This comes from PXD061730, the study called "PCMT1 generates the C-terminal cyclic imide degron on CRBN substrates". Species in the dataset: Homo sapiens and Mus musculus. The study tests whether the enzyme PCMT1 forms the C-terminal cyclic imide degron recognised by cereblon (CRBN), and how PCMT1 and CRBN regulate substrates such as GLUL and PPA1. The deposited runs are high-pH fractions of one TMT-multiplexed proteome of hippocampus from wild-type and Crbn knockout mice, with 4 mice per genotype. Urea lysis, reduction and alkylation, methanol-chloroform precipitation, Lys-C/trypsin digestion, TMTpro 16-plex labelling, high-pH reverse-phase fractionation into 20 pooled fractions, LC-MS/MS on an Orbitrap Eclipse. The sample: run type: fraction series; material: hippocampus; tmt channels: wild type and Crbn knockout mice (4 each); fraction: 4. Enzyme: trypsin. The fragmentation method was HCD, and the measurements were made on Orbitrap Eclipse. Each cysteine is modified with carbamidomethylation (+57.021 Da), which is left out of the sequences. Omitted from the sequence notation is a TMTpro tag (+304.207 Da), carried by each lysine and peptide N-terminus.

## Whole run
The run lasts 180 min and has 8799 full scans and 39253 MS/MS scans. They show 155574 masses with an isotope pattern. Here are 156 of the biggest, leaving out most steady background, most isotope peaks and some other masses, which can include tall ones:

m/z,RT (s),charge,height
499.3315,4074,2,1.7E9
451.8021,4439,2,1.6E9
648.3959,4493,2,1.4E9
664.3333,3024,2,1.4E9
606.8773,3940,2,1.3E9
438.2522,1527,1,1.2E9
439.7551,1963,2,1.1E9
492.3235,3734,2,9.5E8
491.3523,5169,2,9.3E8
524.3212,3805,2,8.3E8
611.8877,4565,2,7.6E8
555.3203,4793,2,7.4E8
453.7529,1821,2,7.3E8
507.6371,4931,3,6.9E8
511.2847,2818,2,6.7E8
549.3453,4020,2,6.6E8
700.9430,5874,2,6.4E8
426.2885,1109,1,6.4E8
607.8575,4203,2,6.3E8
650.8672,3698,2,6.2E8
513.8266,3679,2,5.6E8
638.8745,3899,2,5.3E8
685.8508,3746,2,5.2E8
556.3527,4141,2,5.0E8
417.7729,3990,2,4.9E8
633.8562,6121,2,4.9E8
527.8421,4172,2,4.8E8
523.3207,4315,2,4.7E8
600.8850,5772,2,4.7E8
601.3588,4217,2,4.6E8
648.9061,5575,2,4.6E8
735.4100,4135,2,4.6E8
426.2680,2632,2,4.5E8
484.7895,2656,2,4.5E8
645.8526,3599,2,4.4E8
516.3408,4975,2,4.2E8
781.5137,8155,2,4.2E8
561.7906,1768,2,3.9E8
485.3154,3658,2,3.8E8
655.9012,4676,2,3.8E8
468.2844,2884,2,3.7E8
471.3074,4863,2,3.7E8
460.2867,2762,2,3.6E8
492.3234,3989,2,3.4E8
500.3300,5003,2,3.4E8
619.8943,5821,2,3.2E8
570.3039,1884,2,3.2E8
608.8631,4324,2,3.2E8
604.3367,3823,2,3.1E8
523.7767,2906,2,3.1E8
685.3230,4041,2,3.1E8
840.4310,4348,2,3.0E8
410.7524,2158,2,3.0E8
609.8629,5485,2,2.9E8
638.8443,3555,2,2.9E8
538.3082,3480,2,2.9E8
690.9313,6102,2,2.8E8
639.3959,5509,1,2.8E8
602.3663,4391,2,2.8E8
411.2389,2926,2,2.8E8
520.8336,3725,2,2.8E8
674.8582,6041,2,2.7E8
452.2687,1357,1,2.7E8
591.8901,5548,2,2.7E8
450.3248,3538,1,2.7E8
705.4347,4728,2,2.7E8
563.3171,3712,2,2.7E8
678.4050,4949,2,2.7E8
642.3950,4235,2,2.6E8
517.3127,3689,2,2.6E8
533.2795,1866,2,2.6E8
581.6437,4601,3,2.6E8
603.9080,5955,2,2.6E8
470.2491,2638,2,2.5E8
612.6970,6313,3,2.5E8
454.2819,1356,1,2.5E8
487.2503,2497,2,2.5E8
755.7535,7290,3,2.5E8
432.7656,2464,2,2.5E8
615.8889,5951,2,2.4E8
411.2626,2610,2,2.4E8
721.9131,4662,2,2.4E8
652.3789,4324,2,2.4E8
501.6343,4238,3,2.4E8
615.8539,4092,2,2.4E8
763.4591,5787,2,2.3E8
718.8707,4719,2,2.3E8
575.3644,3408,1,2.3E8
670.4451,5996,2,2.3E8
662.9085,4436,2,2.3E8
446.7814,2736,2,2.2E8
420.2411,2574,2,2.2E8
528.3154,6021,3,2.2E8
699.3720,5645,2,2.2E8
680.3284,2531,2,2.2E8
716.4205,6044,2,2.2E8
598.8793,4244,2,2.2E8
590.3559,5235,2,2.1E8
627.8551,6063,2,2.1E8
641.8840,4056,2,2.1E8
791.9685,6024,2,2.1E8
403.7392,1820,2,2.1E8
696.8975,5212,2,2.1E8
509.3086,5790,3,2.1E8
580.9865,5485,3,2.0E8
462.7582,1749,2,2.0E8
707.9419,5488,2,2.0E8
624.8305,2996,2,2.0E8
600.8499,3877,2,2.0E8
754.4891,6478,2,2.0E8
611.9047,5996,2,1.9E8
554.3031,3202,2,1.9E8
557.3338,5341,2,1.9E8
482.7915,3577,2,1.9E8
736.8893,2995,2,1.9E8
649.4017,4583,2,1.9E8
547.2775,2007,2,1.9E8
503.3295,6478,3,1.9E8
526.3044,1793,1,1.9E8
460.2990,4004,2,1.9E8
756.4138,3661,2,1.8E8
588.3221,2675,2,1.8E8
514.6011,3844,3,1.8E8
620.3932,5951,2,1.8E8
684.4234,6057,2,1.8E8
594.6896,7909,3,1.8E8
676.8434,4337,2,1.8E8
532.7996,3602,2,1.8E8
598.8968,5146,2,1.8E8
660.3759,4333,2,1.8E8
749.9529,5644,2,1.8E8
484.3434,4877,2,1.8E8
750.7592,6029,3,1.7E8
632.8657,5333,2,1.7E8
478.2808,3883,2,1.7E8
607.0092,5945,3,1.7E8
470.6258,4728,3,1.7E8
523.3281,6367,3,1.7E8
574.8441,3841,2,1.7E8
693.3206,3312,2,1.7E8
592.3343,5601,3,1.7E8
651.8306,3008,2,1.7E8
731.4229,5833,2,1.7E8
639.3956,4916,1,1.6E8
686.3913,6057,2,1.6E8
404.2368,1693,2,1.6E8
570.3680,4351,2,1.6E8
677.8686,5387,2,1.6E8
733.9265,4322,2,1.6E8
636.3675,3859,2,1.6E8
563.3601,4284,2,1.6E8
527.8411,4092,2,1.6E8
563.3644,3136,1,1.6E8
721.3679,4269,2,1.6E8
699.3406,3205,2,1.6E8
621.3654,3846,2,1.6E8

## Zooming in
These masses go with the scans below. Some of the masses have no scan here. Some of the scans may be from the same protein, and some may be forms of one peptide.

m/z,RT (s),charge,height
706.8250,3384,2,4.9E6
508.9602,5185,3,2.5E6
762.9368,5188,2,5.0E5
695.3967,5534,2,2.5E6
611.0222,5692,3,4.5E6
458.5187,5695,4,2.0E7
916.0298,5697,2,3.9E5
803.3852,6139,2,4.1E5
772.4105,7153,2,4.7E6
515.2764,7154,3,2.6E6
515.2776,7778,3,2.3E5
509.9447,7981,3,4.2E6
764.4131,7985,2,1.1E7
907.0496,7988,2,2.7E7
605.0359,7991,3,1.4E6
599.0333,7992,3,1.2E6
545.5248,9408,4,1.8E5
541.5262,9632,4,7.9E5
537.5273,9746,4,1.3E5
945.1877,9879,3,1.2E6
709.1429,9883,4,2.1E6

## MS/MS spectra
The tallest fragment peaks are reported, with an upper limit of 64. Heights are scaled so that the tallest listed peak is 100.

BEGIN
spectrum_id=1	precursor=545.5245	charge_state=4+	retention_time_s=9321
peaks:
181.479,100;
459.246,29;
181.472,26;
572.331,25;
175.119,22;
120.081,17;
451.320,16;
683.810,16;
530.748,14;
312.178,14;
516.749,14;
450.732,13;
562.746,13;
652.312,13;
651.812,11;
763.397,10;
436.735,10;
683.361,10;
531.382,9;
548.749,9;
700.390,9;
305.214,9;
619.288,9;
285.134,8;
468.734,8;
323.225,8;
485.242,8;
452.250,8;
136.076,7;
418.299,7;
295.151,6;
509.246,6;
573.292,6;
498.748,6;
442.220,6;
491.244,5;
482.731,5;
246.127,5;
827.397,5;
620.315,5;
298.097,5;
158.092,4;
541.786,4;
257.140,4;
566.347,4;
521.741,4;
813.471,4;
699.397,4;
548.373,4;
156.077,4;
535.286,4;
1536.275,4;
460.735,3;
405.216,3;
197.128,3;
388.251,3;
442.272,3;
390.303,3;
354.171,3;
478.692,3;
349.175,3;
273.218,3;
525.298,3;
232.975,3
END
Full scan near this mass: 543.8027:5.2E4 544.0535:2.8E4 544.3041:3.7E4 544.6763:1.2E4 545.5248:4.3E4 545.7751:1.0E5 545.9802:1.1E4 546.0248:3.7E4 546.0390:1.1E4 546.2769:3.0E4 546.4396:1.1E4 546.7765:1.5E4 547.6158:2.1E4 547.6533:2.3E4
Explained peaks: immonium F = 120.081, y1-NH3+ = 158.092, y1+ = 175.119, y2-NH3+ = 295.151, cleaved tag = 305.214, y2+ = 312.178, y3-NH3+ = 442.220, b1+ = 452.250, y3+ = 459.246, b5++ = 482.731, b2-CH4SO+ = 535.286, b6++ = 562.746, y4+ = 572.331, b7++ = 619.288, y5-NH3+ = 683.361, b8++ = 683.810, y5+ = 700.390, b4-CH4SO+ = 763.397, y6+ = 813.471, b4+ = 827.397
Peptide call: M[Oxidation]M[Oxidation]LDHCLELQLFHR, 0.99
Source protein: Spectrin alpha chain, non-erythrocytic 1 (Sptan1, P16546)

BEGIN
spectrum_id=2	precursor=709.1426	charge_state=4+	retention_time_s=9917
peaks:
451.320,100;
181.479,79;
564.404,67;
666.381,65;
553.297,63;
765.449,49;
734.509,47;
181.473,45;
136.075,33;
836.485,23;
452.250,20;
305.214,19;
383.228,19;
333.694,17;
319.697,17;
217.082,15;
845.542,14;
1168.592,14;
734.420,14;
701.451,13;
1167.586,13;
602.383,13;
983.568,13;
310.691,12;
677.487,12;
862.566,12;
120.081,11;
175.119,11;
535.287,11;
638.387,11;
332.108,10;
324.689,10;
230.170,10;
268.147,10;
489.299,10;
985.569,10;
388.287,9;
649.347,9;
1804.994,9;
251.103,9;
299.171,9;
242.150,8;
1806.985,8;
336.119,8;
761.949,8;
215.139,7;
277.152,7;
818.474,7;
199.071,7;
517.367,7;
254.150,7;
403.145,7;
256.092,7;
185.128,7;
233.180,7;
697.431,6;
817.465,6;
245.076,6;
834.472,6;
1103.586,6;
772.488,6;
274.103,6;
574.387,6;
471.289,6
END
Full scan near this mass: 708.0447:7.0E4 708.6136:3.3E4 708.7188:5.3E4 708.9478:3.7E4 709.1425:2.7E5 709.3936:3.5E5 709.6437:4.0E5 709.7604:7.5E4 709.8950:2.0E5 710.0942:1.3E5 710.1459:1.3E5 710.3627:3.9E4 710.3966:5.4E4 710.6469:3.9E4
Explained peaks: immonium Y = 136.075, internal-LA = 185.128, internal-SE-H2O = 199.071, internal-TL = 215.139, internal-SE = 217.082, internal-IQ = 242.150, internal-ED = 245.076, internal-GDT-H2O = 256.092, internal-GDT = 274.103, internal-IQG = 299.171, cleaved tag = 305.214, internal-SED = 332.108, internal-DYG = 336.119, internal-ASED = 403.145, y1+ = 451.320, b1+ = 452.250, b2-CH4SO+ = 489.299, b2-H2O+ = 535.287, b2+ = 553.297, y2+ = 564.404, b3-CH4SO+ = 602.383, a3+ = 638.387, b3+ = 666.381, y3+ = 677.487, b4-CH4SO+ = 701.451, y4+ = 734.509, b4+ = 765.449, b5-CH4SO+ = 772.488, b5-H2O+ = 818.474, b5+ = 836.485, y5-NH3+ = 845.542, y5+ = 862.566, b8-CH4SO+ = 1103.586, b8+ = 1167.586, b8+ M+1 = 1168.592
Peptide call: M[Oxidation]TLVASEDYGDTLAAIQGLLK, 0.99
Source protein: Spectrin alpha chain, non-erythrocytic 1 (Sptan1, P16546)

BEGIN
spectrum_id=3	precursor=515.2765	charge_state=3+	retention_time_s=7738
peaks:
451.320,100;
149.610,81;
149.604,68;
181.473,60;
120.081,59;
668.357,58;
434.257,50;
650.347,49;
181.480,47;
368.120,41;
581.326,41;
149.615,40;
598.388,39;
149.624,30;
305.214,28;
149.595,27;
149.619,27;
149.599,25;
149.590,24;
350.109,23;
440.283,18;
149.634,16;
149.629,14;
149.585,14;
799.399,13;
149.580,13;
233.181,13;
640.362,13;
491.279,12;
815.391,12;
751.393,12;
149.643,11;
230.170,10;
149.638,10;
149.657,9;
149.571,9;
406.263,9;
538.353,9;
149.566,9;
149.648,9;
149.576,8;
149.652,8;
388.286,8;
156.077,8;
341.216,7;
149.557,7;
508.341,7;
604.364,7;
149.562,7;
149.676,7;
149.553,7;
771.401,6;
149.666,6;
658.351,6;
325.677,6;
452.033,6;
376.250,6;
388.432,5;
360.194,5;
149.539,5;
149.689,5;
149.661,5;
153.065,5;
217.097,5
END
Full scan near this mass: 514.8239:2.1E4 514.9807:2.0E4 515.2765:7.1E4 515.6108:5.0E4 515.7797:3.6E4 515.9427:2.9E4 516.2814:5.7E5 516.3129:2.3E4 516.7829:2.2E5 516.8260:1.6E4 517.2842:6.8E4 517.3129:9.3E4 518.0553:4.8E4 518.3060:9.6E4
Explained peaks: immonium F = 120.081, cleaved tag = 305.214, a1+ = 406.263, b1+ = 434.257, y1+ = 451.320, b2+ = 581.326, y2+ = 598.388, a3+ = 640.362, b3-H2O+ = 650.347, b3+ = 668.357, a4+ = 771.401, b4+ = 799.399
Peptide call: EFSMM[Oxidation]FK, 0.80; or EFSM[Oxidation]MFK, 0.15
Positional isomers that this scan does not fully resolve.
Source protein: Spectrin alpha chain, non-erythrocytic 1 (Sptan1, P16546)

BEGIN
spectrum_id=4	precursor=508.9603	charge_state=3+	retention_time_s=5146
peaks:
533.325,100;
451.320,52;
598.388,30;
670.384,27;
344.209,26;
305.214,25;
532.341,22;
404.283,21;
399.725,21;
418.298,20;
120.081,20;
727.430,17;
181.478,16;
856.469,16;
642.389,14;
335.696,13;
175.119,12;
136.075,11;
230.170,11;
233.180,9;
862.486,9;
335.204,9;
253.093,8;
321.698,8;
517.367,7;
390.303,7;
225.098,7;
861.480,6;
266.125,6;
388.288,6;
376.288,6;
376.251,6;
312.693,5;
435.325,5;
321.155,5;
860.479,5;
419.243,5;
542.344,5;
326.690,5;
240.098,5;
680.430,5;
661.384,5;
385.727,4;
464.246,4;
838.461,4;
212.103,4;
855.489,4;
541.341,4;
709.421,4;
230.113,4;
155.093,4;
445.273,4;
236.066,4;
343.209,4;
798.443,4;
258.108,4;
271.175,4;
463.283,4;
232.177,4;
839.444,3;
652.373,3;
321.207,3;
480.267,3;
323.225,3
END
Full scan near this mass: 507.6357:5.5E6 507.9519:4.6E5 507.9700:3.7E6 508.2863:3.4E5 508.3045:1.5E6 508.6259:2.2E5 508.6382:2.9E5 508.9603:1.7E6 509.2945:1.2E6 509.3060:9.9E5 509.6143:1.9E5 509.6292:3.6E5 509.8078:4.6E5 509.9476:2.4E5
Explained peaks: immonium F = 120.081, internal-N[Deamidated]H-CO = 225.098, internal-QE-CO = 230.113, internal-QE-H2O = 240.098, internal-N[Deamidated]H = 253.093, internal-QE = 258.108, internal-HQ = 266.125, cleaved tag = 305.214, b3-H2O++ = 326.690, b3++ = 335.696, a1+ = 390.303, b4++ = 399.725, b1+ = 418.298, y4-H2O++ = 419.243, y1+ = 451.320, b5++ = 464.246, b2+ = 533.325, y2+ = 598.388, a3+ = 642.389, b3-H2O+ = 652.373, b3+ = 670.384, y3-H2O+ = 709.421, y3+ = 727.430, b4+ = 798.443, y4-NH3+ = 838.461, y4+ = 855.489
Peptide call: LN[Deamidated]HQEFK, 0.98
Source protein: Spectrin alpha chain, non-erythrocytic 1 (Sptan1, P16546)

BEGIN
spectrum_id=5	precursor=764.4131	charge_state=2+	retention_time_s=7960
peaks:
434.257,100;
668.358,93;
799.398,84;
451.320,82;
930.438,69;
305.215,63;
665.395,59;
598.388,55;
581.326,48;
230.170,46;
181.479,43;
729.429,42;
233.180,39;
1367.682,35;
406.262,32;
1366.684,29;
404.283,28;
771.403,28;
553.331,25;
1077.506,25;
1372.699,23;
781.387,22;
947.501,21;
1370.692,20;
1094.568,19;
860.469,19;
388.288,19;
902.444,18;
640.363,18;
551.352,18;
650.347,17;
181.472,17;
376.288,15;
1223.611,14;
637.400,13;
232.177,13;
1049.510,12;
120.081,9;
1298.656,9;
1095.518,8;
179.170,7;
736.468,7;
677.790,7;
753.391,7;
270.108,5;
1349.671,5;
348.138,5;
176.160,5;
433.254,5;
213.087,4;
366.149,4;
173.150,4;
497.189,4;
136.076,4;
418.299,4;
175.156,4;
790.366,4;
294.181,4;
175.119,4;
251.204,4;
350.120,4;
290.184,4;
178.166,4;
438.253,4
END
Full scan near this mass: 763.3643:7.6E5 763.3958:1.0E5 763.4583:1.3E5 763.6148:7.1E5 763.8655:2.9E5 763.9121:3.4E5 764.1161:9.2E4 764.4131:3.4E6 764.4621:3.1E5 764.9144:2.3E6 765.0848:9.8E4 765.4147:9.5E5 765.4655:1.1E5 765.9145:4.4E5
Explained peaks: immonium F = 120.081, cleaved tag = 305.215, internal-FSM-H2O = 348.138, internal-SMM = 350.120, internal-FSM = 366.149, a1+ = 406.262, b1+ = 434.257, y1+ = 451.320, internal-FSMM = 497.189, a2+ = 553.331, b2+ = 581.326, y2+ = 598.388, a3+ = 640.363, b3-H2O+ = 650.347, b3+ = 668.358, y3+ = 729.429, a4+ = 771.403, b4-H2O+ = 781.387, b4+ = 799.398, y4+ = 860.469, a5+ = 902.444, b5+ = 930.438, y5+ = 947.501, a6+ = 1049.510, b6+ = 1077.506, y6+ = 1094.568
Peptide call: EFSMMFK, 0.99
Source protein: Spectrin alpha chain, non-erythrocytic 1 (Sptan1, P16546)

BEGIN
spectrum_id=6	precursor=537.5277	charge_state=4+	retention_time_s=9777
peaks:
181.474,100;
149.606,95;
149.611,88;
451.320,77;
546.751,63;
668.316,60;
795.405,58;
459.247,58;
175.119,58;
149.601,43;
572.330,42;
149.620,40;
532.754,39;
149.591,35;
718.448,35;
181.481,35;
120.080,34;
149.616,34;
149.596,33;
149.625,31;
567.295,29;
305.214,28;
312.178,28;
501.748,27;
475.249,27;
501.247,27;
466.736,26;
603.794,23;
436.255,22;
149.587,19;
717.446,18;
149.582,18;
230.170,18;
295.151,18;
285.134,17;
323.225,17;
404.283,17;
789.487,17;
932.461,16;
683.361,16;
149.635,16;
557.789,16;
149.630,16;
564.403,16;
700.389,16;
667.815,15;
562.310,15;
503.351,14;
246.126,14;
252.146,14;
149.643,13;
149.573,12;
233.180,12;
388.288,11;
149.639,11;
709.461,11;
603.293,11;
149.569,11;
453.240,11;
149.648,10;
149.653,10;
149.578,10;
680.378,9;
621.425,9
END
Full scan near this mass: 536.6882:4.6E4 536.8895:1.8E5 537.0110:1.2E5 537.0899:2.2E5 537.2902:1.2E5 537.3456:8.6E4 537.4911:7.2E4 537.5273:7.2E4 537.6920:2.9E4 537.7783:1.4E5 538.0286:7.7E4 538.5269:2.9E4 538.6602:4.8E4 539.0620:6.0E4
Relative to scan 1, this peptide measures about 31.99 Da lighter. Shared peaks include scan 1's y1+, y2+, y3+, y4+ and y5+. Moved by the same mass, divided by the ion's charge: that scan's b4+ to 795.405, b5++ to 466.736, b6++ to 546.751, b7++ to 603.293, b8++ to 667.815.
Explained peaks: immonium F = 120.080, y1+ = 175.119, y2-NH3+ = 295.151, cleaved tag = 305.214, y2+ = 312.178, b1+ = 436.255, y3+ = 459.247, b5++ = 466.736, b6++ = 546.751, b2+ = 567.295, y4+ = 572.330, b7++ = 603.293, b8++ = 667.815, b3+ = 680.378, y5-NH3+ = 683.361, y5+ = 700.389, b4+ = 795.405, b5+ = 932.461
Peptide call: MMLDHCLELQLFHR, 0.99
Source protein: Spectrin alpha chain, non-erythrocytic 1 (Sptan1, P16546)

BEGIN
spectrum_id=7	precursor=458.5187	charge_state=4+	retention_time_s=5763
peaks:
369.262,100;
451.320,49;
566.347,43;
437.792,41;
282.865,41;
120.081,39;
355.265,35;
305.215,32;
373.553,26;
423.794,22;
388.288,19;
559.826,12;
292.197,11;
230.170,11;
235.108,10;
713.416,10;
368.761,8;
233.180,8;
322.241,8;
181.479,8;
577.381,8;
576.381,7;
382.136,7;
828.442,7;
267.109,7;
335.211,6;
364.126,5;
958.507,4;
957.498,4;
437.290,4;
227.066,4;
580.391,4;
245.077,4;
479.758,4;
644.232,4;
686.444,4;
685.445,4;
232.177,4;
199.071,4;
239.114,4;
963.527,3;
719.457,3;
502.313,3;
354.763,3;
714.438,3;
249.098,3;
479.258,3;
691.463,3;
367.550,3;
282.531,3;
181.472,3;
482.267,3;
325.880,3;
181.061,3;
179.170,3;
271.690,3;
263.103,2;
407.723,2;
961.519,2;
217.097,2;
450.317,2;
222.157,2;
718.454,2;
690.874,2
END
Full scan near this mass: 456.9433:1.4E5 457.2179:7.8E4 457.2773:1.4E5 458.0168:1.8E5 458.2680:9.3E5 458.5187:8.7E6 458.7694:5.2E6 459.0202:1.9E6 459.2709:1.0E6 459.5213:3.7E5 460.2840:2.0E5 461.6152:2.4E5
Explained peaks: immonium F = 120.081, internal-ED-H2O = 227.066, internal-DF-CO = 235.108, internal-HE-CO = 239.114, internal-ED = 245.077, internal-HE-H2O = 249.098, internal-DF = 263.103, internal-HE = 267.109, b2+++ = 292.197, cleaved tag = 305.215, b3+++ = 335.211, internal-HED-H2O = 364.126, b1++ = 369.262, b4+++ = 373.553, internal-HED = 382.136, b2++ = 437.792, y1+ = 451.320, b3++ = 502.313, b4++ = 559.826, y2+ = 566.347, b6++ = 690.874, y3+ = 713.416, y4+ = 828.442
Peptide call: KHEDFDK, 0.99
Source protein: Spectrin alpha chain, non-erythrocytic 1 (Sptan1, P16546)

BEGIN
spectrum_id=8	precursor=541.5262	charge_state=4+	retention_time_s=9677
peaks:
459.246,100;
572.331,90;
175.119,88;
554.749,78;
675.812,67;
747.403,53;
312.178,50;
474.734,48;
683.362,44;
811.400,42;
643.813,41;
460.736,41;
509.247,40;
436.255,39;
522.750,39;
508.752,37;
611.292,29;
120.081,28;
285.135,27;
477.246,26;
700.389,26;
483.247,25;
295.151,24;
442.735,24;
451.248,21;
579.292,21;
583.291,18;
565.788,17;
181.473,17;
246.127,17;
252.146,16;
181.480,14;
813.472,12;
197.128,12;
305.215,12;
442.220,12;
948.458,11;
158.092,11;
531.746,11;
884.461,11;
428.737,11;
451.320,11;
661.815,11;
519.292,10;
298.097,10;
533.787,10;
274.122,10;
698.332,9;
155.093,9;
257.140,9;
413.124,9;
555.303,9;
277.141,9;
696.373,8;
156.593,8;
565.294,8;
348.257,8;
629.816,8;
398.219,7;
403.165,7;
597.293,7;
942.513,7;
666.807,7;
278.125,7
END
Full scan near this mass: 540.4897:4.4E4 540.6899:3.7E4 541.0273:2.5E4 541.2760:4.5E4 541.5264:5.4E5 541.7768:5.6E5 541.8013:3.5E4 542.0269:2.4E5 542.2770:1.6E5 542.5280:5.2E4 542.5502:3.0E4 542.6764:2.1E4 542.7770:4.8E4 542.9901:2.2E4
Against scan 1, this peptide measures about 15.99 Da lighter. The peaks in common include that scan's y1+, y2+, y3+, y4+, y5+ and y6+. Shifted by that mass, divided by the ion's charge: that scan's b1+ to 436.255, b4+ to 811.400, b5++ to 474.734, b6++ to 554.749, b7++ to 611.292.
Explained peaks: immonium F = 120.081, y2++ = 156.593, y1-NH3+ = 158.092, y1+ = 175.119, internal-CL-CO = 246.127, internal-FH-CO = 257.140, internal-CL = 274.122, internal-FH = 285.135, y2-NH3+ = 295.151, internal-HC = 298.097, cleaved tag = 305.215, y2+ = 312.178, internal-LFH = 398.219, internal-CLE = 403.165, internal-DHC = 413.124, b1+ = 436.255, y3-NH3+ = 442.220, y3+ = 459.246, b5++ = 474.734, b2-CH4SO+ = 519.292, b6++ = 554.749, y4+ = 572.331, b2+ = 583.291, b7++ = 611.292, b8-H2O++ = 666.807, b8++ = 675.812, y5-NH3+ = 683.362, b3+ = 696.373, y5+ = 700.389, b4-CH4SO+ = 747.403, b4+ = 811.400, y6+ = 813.472, b5-CH4SO+ = 884.461, y7+ = 942.513, b5+ = 948.458
Peptide call: MM[Oxidation]LDHCLELQLFHR, 0.98
Source protein: Spectrin alpha chain, non-erythrocytic 1 (Sptan1, P16546)

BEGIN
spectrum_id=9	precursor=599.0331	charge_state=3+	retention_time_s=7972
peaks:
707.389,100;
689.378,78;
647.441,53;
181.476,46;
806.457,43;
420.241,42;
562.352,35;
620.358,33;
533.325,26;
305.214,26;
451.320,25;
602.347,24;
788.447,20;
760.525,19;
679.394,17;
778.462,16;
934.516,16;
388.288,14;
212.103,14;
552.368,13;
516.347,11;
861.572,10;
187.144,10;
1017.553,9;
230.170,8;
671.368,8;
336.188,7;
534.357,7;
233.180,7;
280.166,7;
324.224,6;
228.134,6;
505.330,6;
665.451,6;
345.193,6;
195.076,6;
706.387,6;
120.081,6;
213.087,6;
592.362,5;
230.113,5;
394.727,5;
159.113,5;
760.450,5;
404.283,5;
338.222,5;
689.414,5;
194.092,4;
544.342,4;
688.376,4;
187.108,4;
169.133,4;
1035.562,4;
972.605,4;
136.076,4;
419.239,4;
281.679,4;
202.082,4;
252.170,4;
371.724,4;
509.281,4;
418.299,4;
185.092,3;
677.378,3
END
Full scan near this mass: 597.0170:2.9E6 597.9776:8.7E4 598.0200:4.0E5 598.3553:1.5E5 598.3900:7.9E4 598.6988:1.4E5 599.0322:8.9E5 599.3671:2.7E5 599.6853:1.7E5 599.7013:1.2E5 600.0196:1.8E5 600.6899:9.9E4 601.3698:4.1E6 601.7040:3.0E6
Explained peaks: none
Peptide call: unassigned

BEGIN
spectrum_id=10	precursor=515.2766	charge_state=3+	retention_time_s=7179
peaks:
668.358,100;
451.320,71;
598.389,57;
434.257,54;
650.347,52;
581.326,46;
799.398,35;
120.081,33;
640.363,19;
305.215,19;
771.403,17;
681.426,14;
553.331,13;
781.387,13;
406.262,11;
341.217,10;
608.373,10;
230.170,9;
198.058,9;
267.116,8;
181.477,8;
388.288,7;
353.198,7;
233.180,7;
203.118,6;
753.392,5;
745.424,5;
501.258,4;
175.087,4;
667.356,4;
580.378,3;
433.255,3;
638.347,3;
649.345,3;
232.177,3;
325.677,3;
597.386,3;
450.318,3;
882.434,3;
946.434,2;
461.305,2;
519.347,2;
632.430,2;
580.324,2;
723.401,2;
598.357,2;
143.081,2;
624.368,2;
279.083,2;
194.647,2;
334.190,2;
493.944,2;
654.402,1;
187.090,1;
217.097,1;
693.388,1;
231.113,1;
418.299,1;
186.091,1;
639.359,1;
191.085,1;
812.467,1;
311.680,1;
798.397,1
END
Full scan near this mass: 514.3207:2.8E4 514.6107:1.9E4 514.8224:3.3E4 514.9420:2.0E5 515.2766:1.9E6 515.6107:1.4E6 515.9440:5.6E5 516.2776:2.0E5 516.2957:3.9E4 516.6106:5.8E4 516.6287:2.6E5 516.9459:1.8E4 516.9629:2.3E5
Against scan 5, the neutral mass is about 16.00 Da heavier. Recurring here: scan 5's b1+, b2+, b3+, b4+, y1+ and y2+. Shifted by that mass: that scan's b5+ to 946.434, y3+ to 745.424.
Explained peaks: immonium F = 120.081, internal-MM[Oxidation] = 279.083, cleaved tag = 305.215, a1+ = 406.262, b1+ = 434.257, y1+ = 451.320, precursor-CH4SO+++ = 493.944, a2+ = 553.331, y2-H2O+ = 580.378, b2+ = 581.326, y2+ = 598.389, a3+ = 640.363, b3-H2O+ = 650.347, b3+ = 668.358, y3-CH4SO+ = 681.426, y3+ = 745.424, a4+ = 771.403, b4-H2O+ = 781.387, b4+ = 799.398, y4-CH4SO+ = 812.467, b5-CH4SO+ = 882.434, b5+ = 946.434
Peptide call: EFSMM[Oxidation]FK, 0.99
Source protein: Spectrin alpha chain, non-erythrocytic 1 (Sptan1, P16546)

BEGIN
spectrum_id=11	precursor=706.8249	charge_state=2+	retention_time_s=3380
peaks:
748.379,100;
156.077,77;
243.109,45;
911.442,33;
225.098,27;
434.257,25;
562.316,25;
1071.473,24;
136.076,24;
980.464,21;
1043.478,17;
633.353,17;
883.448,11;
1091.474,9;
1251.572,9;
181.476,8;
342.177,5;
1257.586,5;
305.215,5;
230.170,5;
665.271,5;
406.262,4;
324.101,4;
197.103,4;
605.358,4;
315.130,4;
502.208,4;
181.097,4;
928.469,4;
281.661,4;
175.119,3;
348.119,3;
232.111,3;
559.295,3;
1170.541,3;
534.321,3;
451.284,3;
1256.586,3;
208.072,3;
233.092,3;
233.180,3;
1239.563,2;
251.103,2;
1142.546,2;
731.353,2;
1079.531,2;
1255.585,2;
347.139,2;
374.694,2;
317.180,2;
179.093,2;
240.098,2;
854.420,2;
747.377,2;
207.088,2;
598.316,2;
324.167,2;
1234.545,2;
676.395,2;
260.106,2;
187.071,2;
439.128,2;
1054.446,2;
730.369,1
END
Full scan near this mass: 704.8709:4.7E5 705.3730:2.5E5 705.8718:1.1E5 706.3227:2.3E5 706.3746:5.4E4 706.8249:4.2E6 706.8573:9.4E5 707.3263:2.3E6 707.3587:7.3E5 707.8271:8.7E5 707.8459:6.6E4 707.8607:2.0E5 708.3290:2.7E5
Explained peaks: immonium Y = 136.076, y1+ = 156.077, internal-AD = 187.071, y2-H2O+ = 225.098, internal-CV-CO = 232.111, y2+ = 243.109, internal-CV = 260.106, cleaved tag = 305.215, internal-QAD = 315.130, internal-YC = 324.101, y3-H2O+ = 324.167, y3+ = 342.177, internal-CVS = 347.139, a1+ = 406.262, b1+ = 434.257, internal-DYC = 439.128, y4+ = 502.208, a2+ = 534.321, b2+ = 562.316, a3+ = 605.358, b3+ = 633.353, y5+ = 665.271, b4-H2O+ = 730.369, b4-NH3+ = 731.353, b4+ = 748.379, a5+ = 883.448, b5+ = 911.442, a6+ = 1043.478, b6-NH3+ = 1054.446, b6+ = 1071.473, a7+ = 1142.546, b7+ = 1170.541, b8-H2O+ = 1239.563
Peptide call: EQADYCVSH, 0.99
Source protein: Spectrin alpha chain, non-erythrocytic 1 (Sptan1, P16546)

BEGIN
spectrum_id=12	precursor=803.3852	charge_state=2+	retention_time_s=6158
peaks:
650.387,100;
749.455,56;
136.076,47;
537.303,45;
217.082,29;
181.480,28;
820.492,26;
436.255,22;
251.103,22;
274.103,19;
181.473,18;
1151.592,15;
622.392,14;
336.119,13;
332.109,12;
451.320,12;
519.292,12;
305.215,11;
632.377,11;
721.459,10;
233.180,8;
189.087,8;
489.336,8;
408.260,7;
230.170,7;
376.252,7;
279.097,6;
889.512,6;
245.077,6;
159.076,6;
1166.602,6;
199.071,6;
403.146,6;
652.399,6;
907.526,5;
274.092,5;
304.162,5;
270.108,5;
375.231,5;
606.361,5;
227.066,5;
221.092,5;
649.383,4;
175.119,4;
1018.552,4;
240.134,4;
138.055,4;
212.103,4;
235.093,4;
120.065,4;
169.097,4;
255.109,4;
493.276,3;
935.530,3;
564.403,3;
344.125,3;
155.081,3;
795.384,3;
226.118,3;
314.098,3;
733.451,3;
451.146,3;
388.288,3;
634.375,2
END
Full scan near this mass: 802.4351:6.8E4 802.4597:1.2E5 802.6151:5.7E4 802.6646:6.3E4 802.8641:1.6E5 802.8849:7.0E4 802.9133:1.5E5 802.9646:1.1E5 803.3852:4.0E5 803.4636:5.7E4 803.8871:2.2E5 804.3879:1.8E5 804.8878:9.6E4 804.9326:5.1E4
Explained peaks: y1+ = 120.065, immonium Y = 136.076, internal-AS = 159.076, y2-H2O+ = 217.082, internal-YG = 221.092, internal-ED-H2O = 227.066, y2+ = 235.093, internal-ED = 245.077, internal-DY-CO = 251.103, y3-H2O+ = 274.103, internal-DY = 279.097, cleaved tag = 305.215, internal-SED-H2O = 314.098, internal-SED = 332.109, internal-DYG = 336.119, internal-ASED = 403.146, a1+ = 408.260, b1+ = 436.255, internal-DYGD = 451.146, b2-H2O+ = 519.292, b2+ = 537.303, a3+ = 622.392, b3-H2O+ = 632.377, b3+ = 650.387, a4+ = 721.459, b4+ = 749.455, b5+ = 820.492, b6-H2O+ = 889.512, b6+ = 907.526, b7-H2O+ = 1018.552, b8+ = 1151.592
Peptide call: MTLVASEDYGDT, 0.99
Source protein: Spectrin alpha chain, non-erythrocytic 1 (Sptan1, P16546)

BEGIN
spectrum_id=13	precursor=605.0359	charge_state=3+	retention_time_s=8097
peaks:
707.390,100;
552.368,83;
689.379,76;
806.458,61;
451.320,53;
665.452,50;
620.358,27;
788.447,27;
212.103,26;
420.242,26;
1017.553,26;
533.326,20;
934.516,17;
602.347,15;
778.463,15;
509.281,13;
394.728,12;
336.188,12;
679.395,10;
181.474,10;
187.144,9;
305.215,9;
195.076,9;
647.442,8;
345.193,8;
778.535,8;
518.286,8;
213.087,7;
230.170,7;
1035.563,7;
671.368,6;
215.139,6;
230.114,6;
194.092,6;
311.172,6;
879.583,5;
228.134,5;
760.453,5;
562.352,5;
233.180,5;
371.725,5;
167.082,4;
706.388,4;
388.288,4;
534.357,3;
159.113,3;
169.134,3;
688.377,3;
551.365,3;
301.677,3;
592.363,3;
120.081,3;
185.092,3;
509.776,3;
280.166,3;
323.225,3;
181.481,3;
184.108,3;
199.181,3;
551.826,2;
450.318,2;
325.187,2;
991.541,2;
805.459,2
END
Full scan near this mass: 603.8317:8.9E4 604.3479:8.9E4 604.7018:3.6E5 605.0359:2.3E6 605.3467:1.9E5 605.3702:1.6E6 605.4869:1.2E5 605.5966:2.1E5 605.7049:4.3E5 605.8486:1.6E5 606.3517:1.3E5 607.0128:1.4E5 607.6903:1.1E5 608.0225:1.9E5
Explained peaks: internal-TL-CO = 187.144, internal-QT-H2O = 212.103, internal-TL = 215.139, internal-VQ = 228.134, internal-QT = 230.114, cleaved tag = 305.215, b1+ = 420.242, y1+ = 451.320, b2+ = 533.326, y2-H2O+ = 534.357, y2+ = 552.368, a3+ = 592.363, b3-H2O+ = 602.347, b3+ = 620.358, y3-H2O+ = 647.442, y3+ = 665.452, a4+ = 679.395, b4-H2O+ = 689.379, b4+ = 707.390, a5+ = 778.463, y4+ = 778.535, b5-H2O+ = 788.447, b5+ = 806.458, y5+ = 879.583, b6+ = 934.516, b7-H2O+ = 1017.553, b7+ = 1035.563
Peptide call: DLSSVQTLLTK, 0.99
Source protein: Spectrin alpha chain, non-erythrocytic 1 (Sptan1, P16546)

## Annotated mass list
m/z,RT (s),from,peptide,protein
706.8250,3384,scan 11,EQADYCVSH,Sptan1
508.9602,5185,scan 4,LN[Deamidated]HQEFK,Sptan1
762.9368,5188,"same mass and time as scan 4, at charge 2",LN[Deamidated]HQEFK,Sptan1
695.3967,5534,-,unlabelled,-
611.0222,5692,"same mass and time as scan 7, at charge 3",KHEDFDK,Sptan1
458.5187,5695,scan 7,KHEDFDK,Sptan1
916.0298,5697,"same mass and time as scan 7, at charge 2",KHEDFDK,Sptan1
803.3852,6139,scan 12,MTLVASEDYGDT,Sptan1
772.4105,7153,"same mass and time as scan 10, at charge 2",EFSMM[Oxidation]FK,Sptan1
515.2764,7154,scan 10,EFSMM[Oxidation]FK,Sptan1
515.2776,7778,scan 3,EFSMM[Oxidation]FK (site uncertain),Sptan1
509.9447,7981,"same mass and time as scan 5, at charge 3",EFSMMFK,Sptan1
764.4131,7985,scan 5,EFSMMFK,Sptan1
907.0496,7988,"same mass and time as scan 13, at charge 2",DLSSVQTLLTK,Sptan1
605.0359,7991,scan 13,DLSSVQTLLTK,Sptan1
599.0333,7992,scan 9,unlabelled,-
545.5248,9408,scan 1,M[Oxidation]M[Oxidation]LDHCLELQLFHR,Sptan1
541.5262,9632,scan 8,MM[Oxidation]LDHCLELQLFHR,Sptan1
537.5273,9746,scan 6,MMLDHCLELQLFHR,Sptan1
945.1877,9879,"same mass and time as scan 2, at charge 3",M[Oxidation]TLVASEDYGDTLAAIQGLLK,Sptan1
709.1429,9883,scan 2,M[Oxidation]TLVASEDYGDTLAAIQGLLK,Sptan1

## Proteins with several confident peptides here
- Scans 1, 2, 3, 4, 5, 6, 7, 8, 10, 11, 12 and 13: 8 peptides of Spectrin alpha chain, non-erythrocytic 1 (Sptan1, P16546). These scans cover residues 1439-1452, 1486-1492, 1890-1910, 2007-2017, 2327-2333, 2343-2349 and 2436-2444 of its 2472 residues.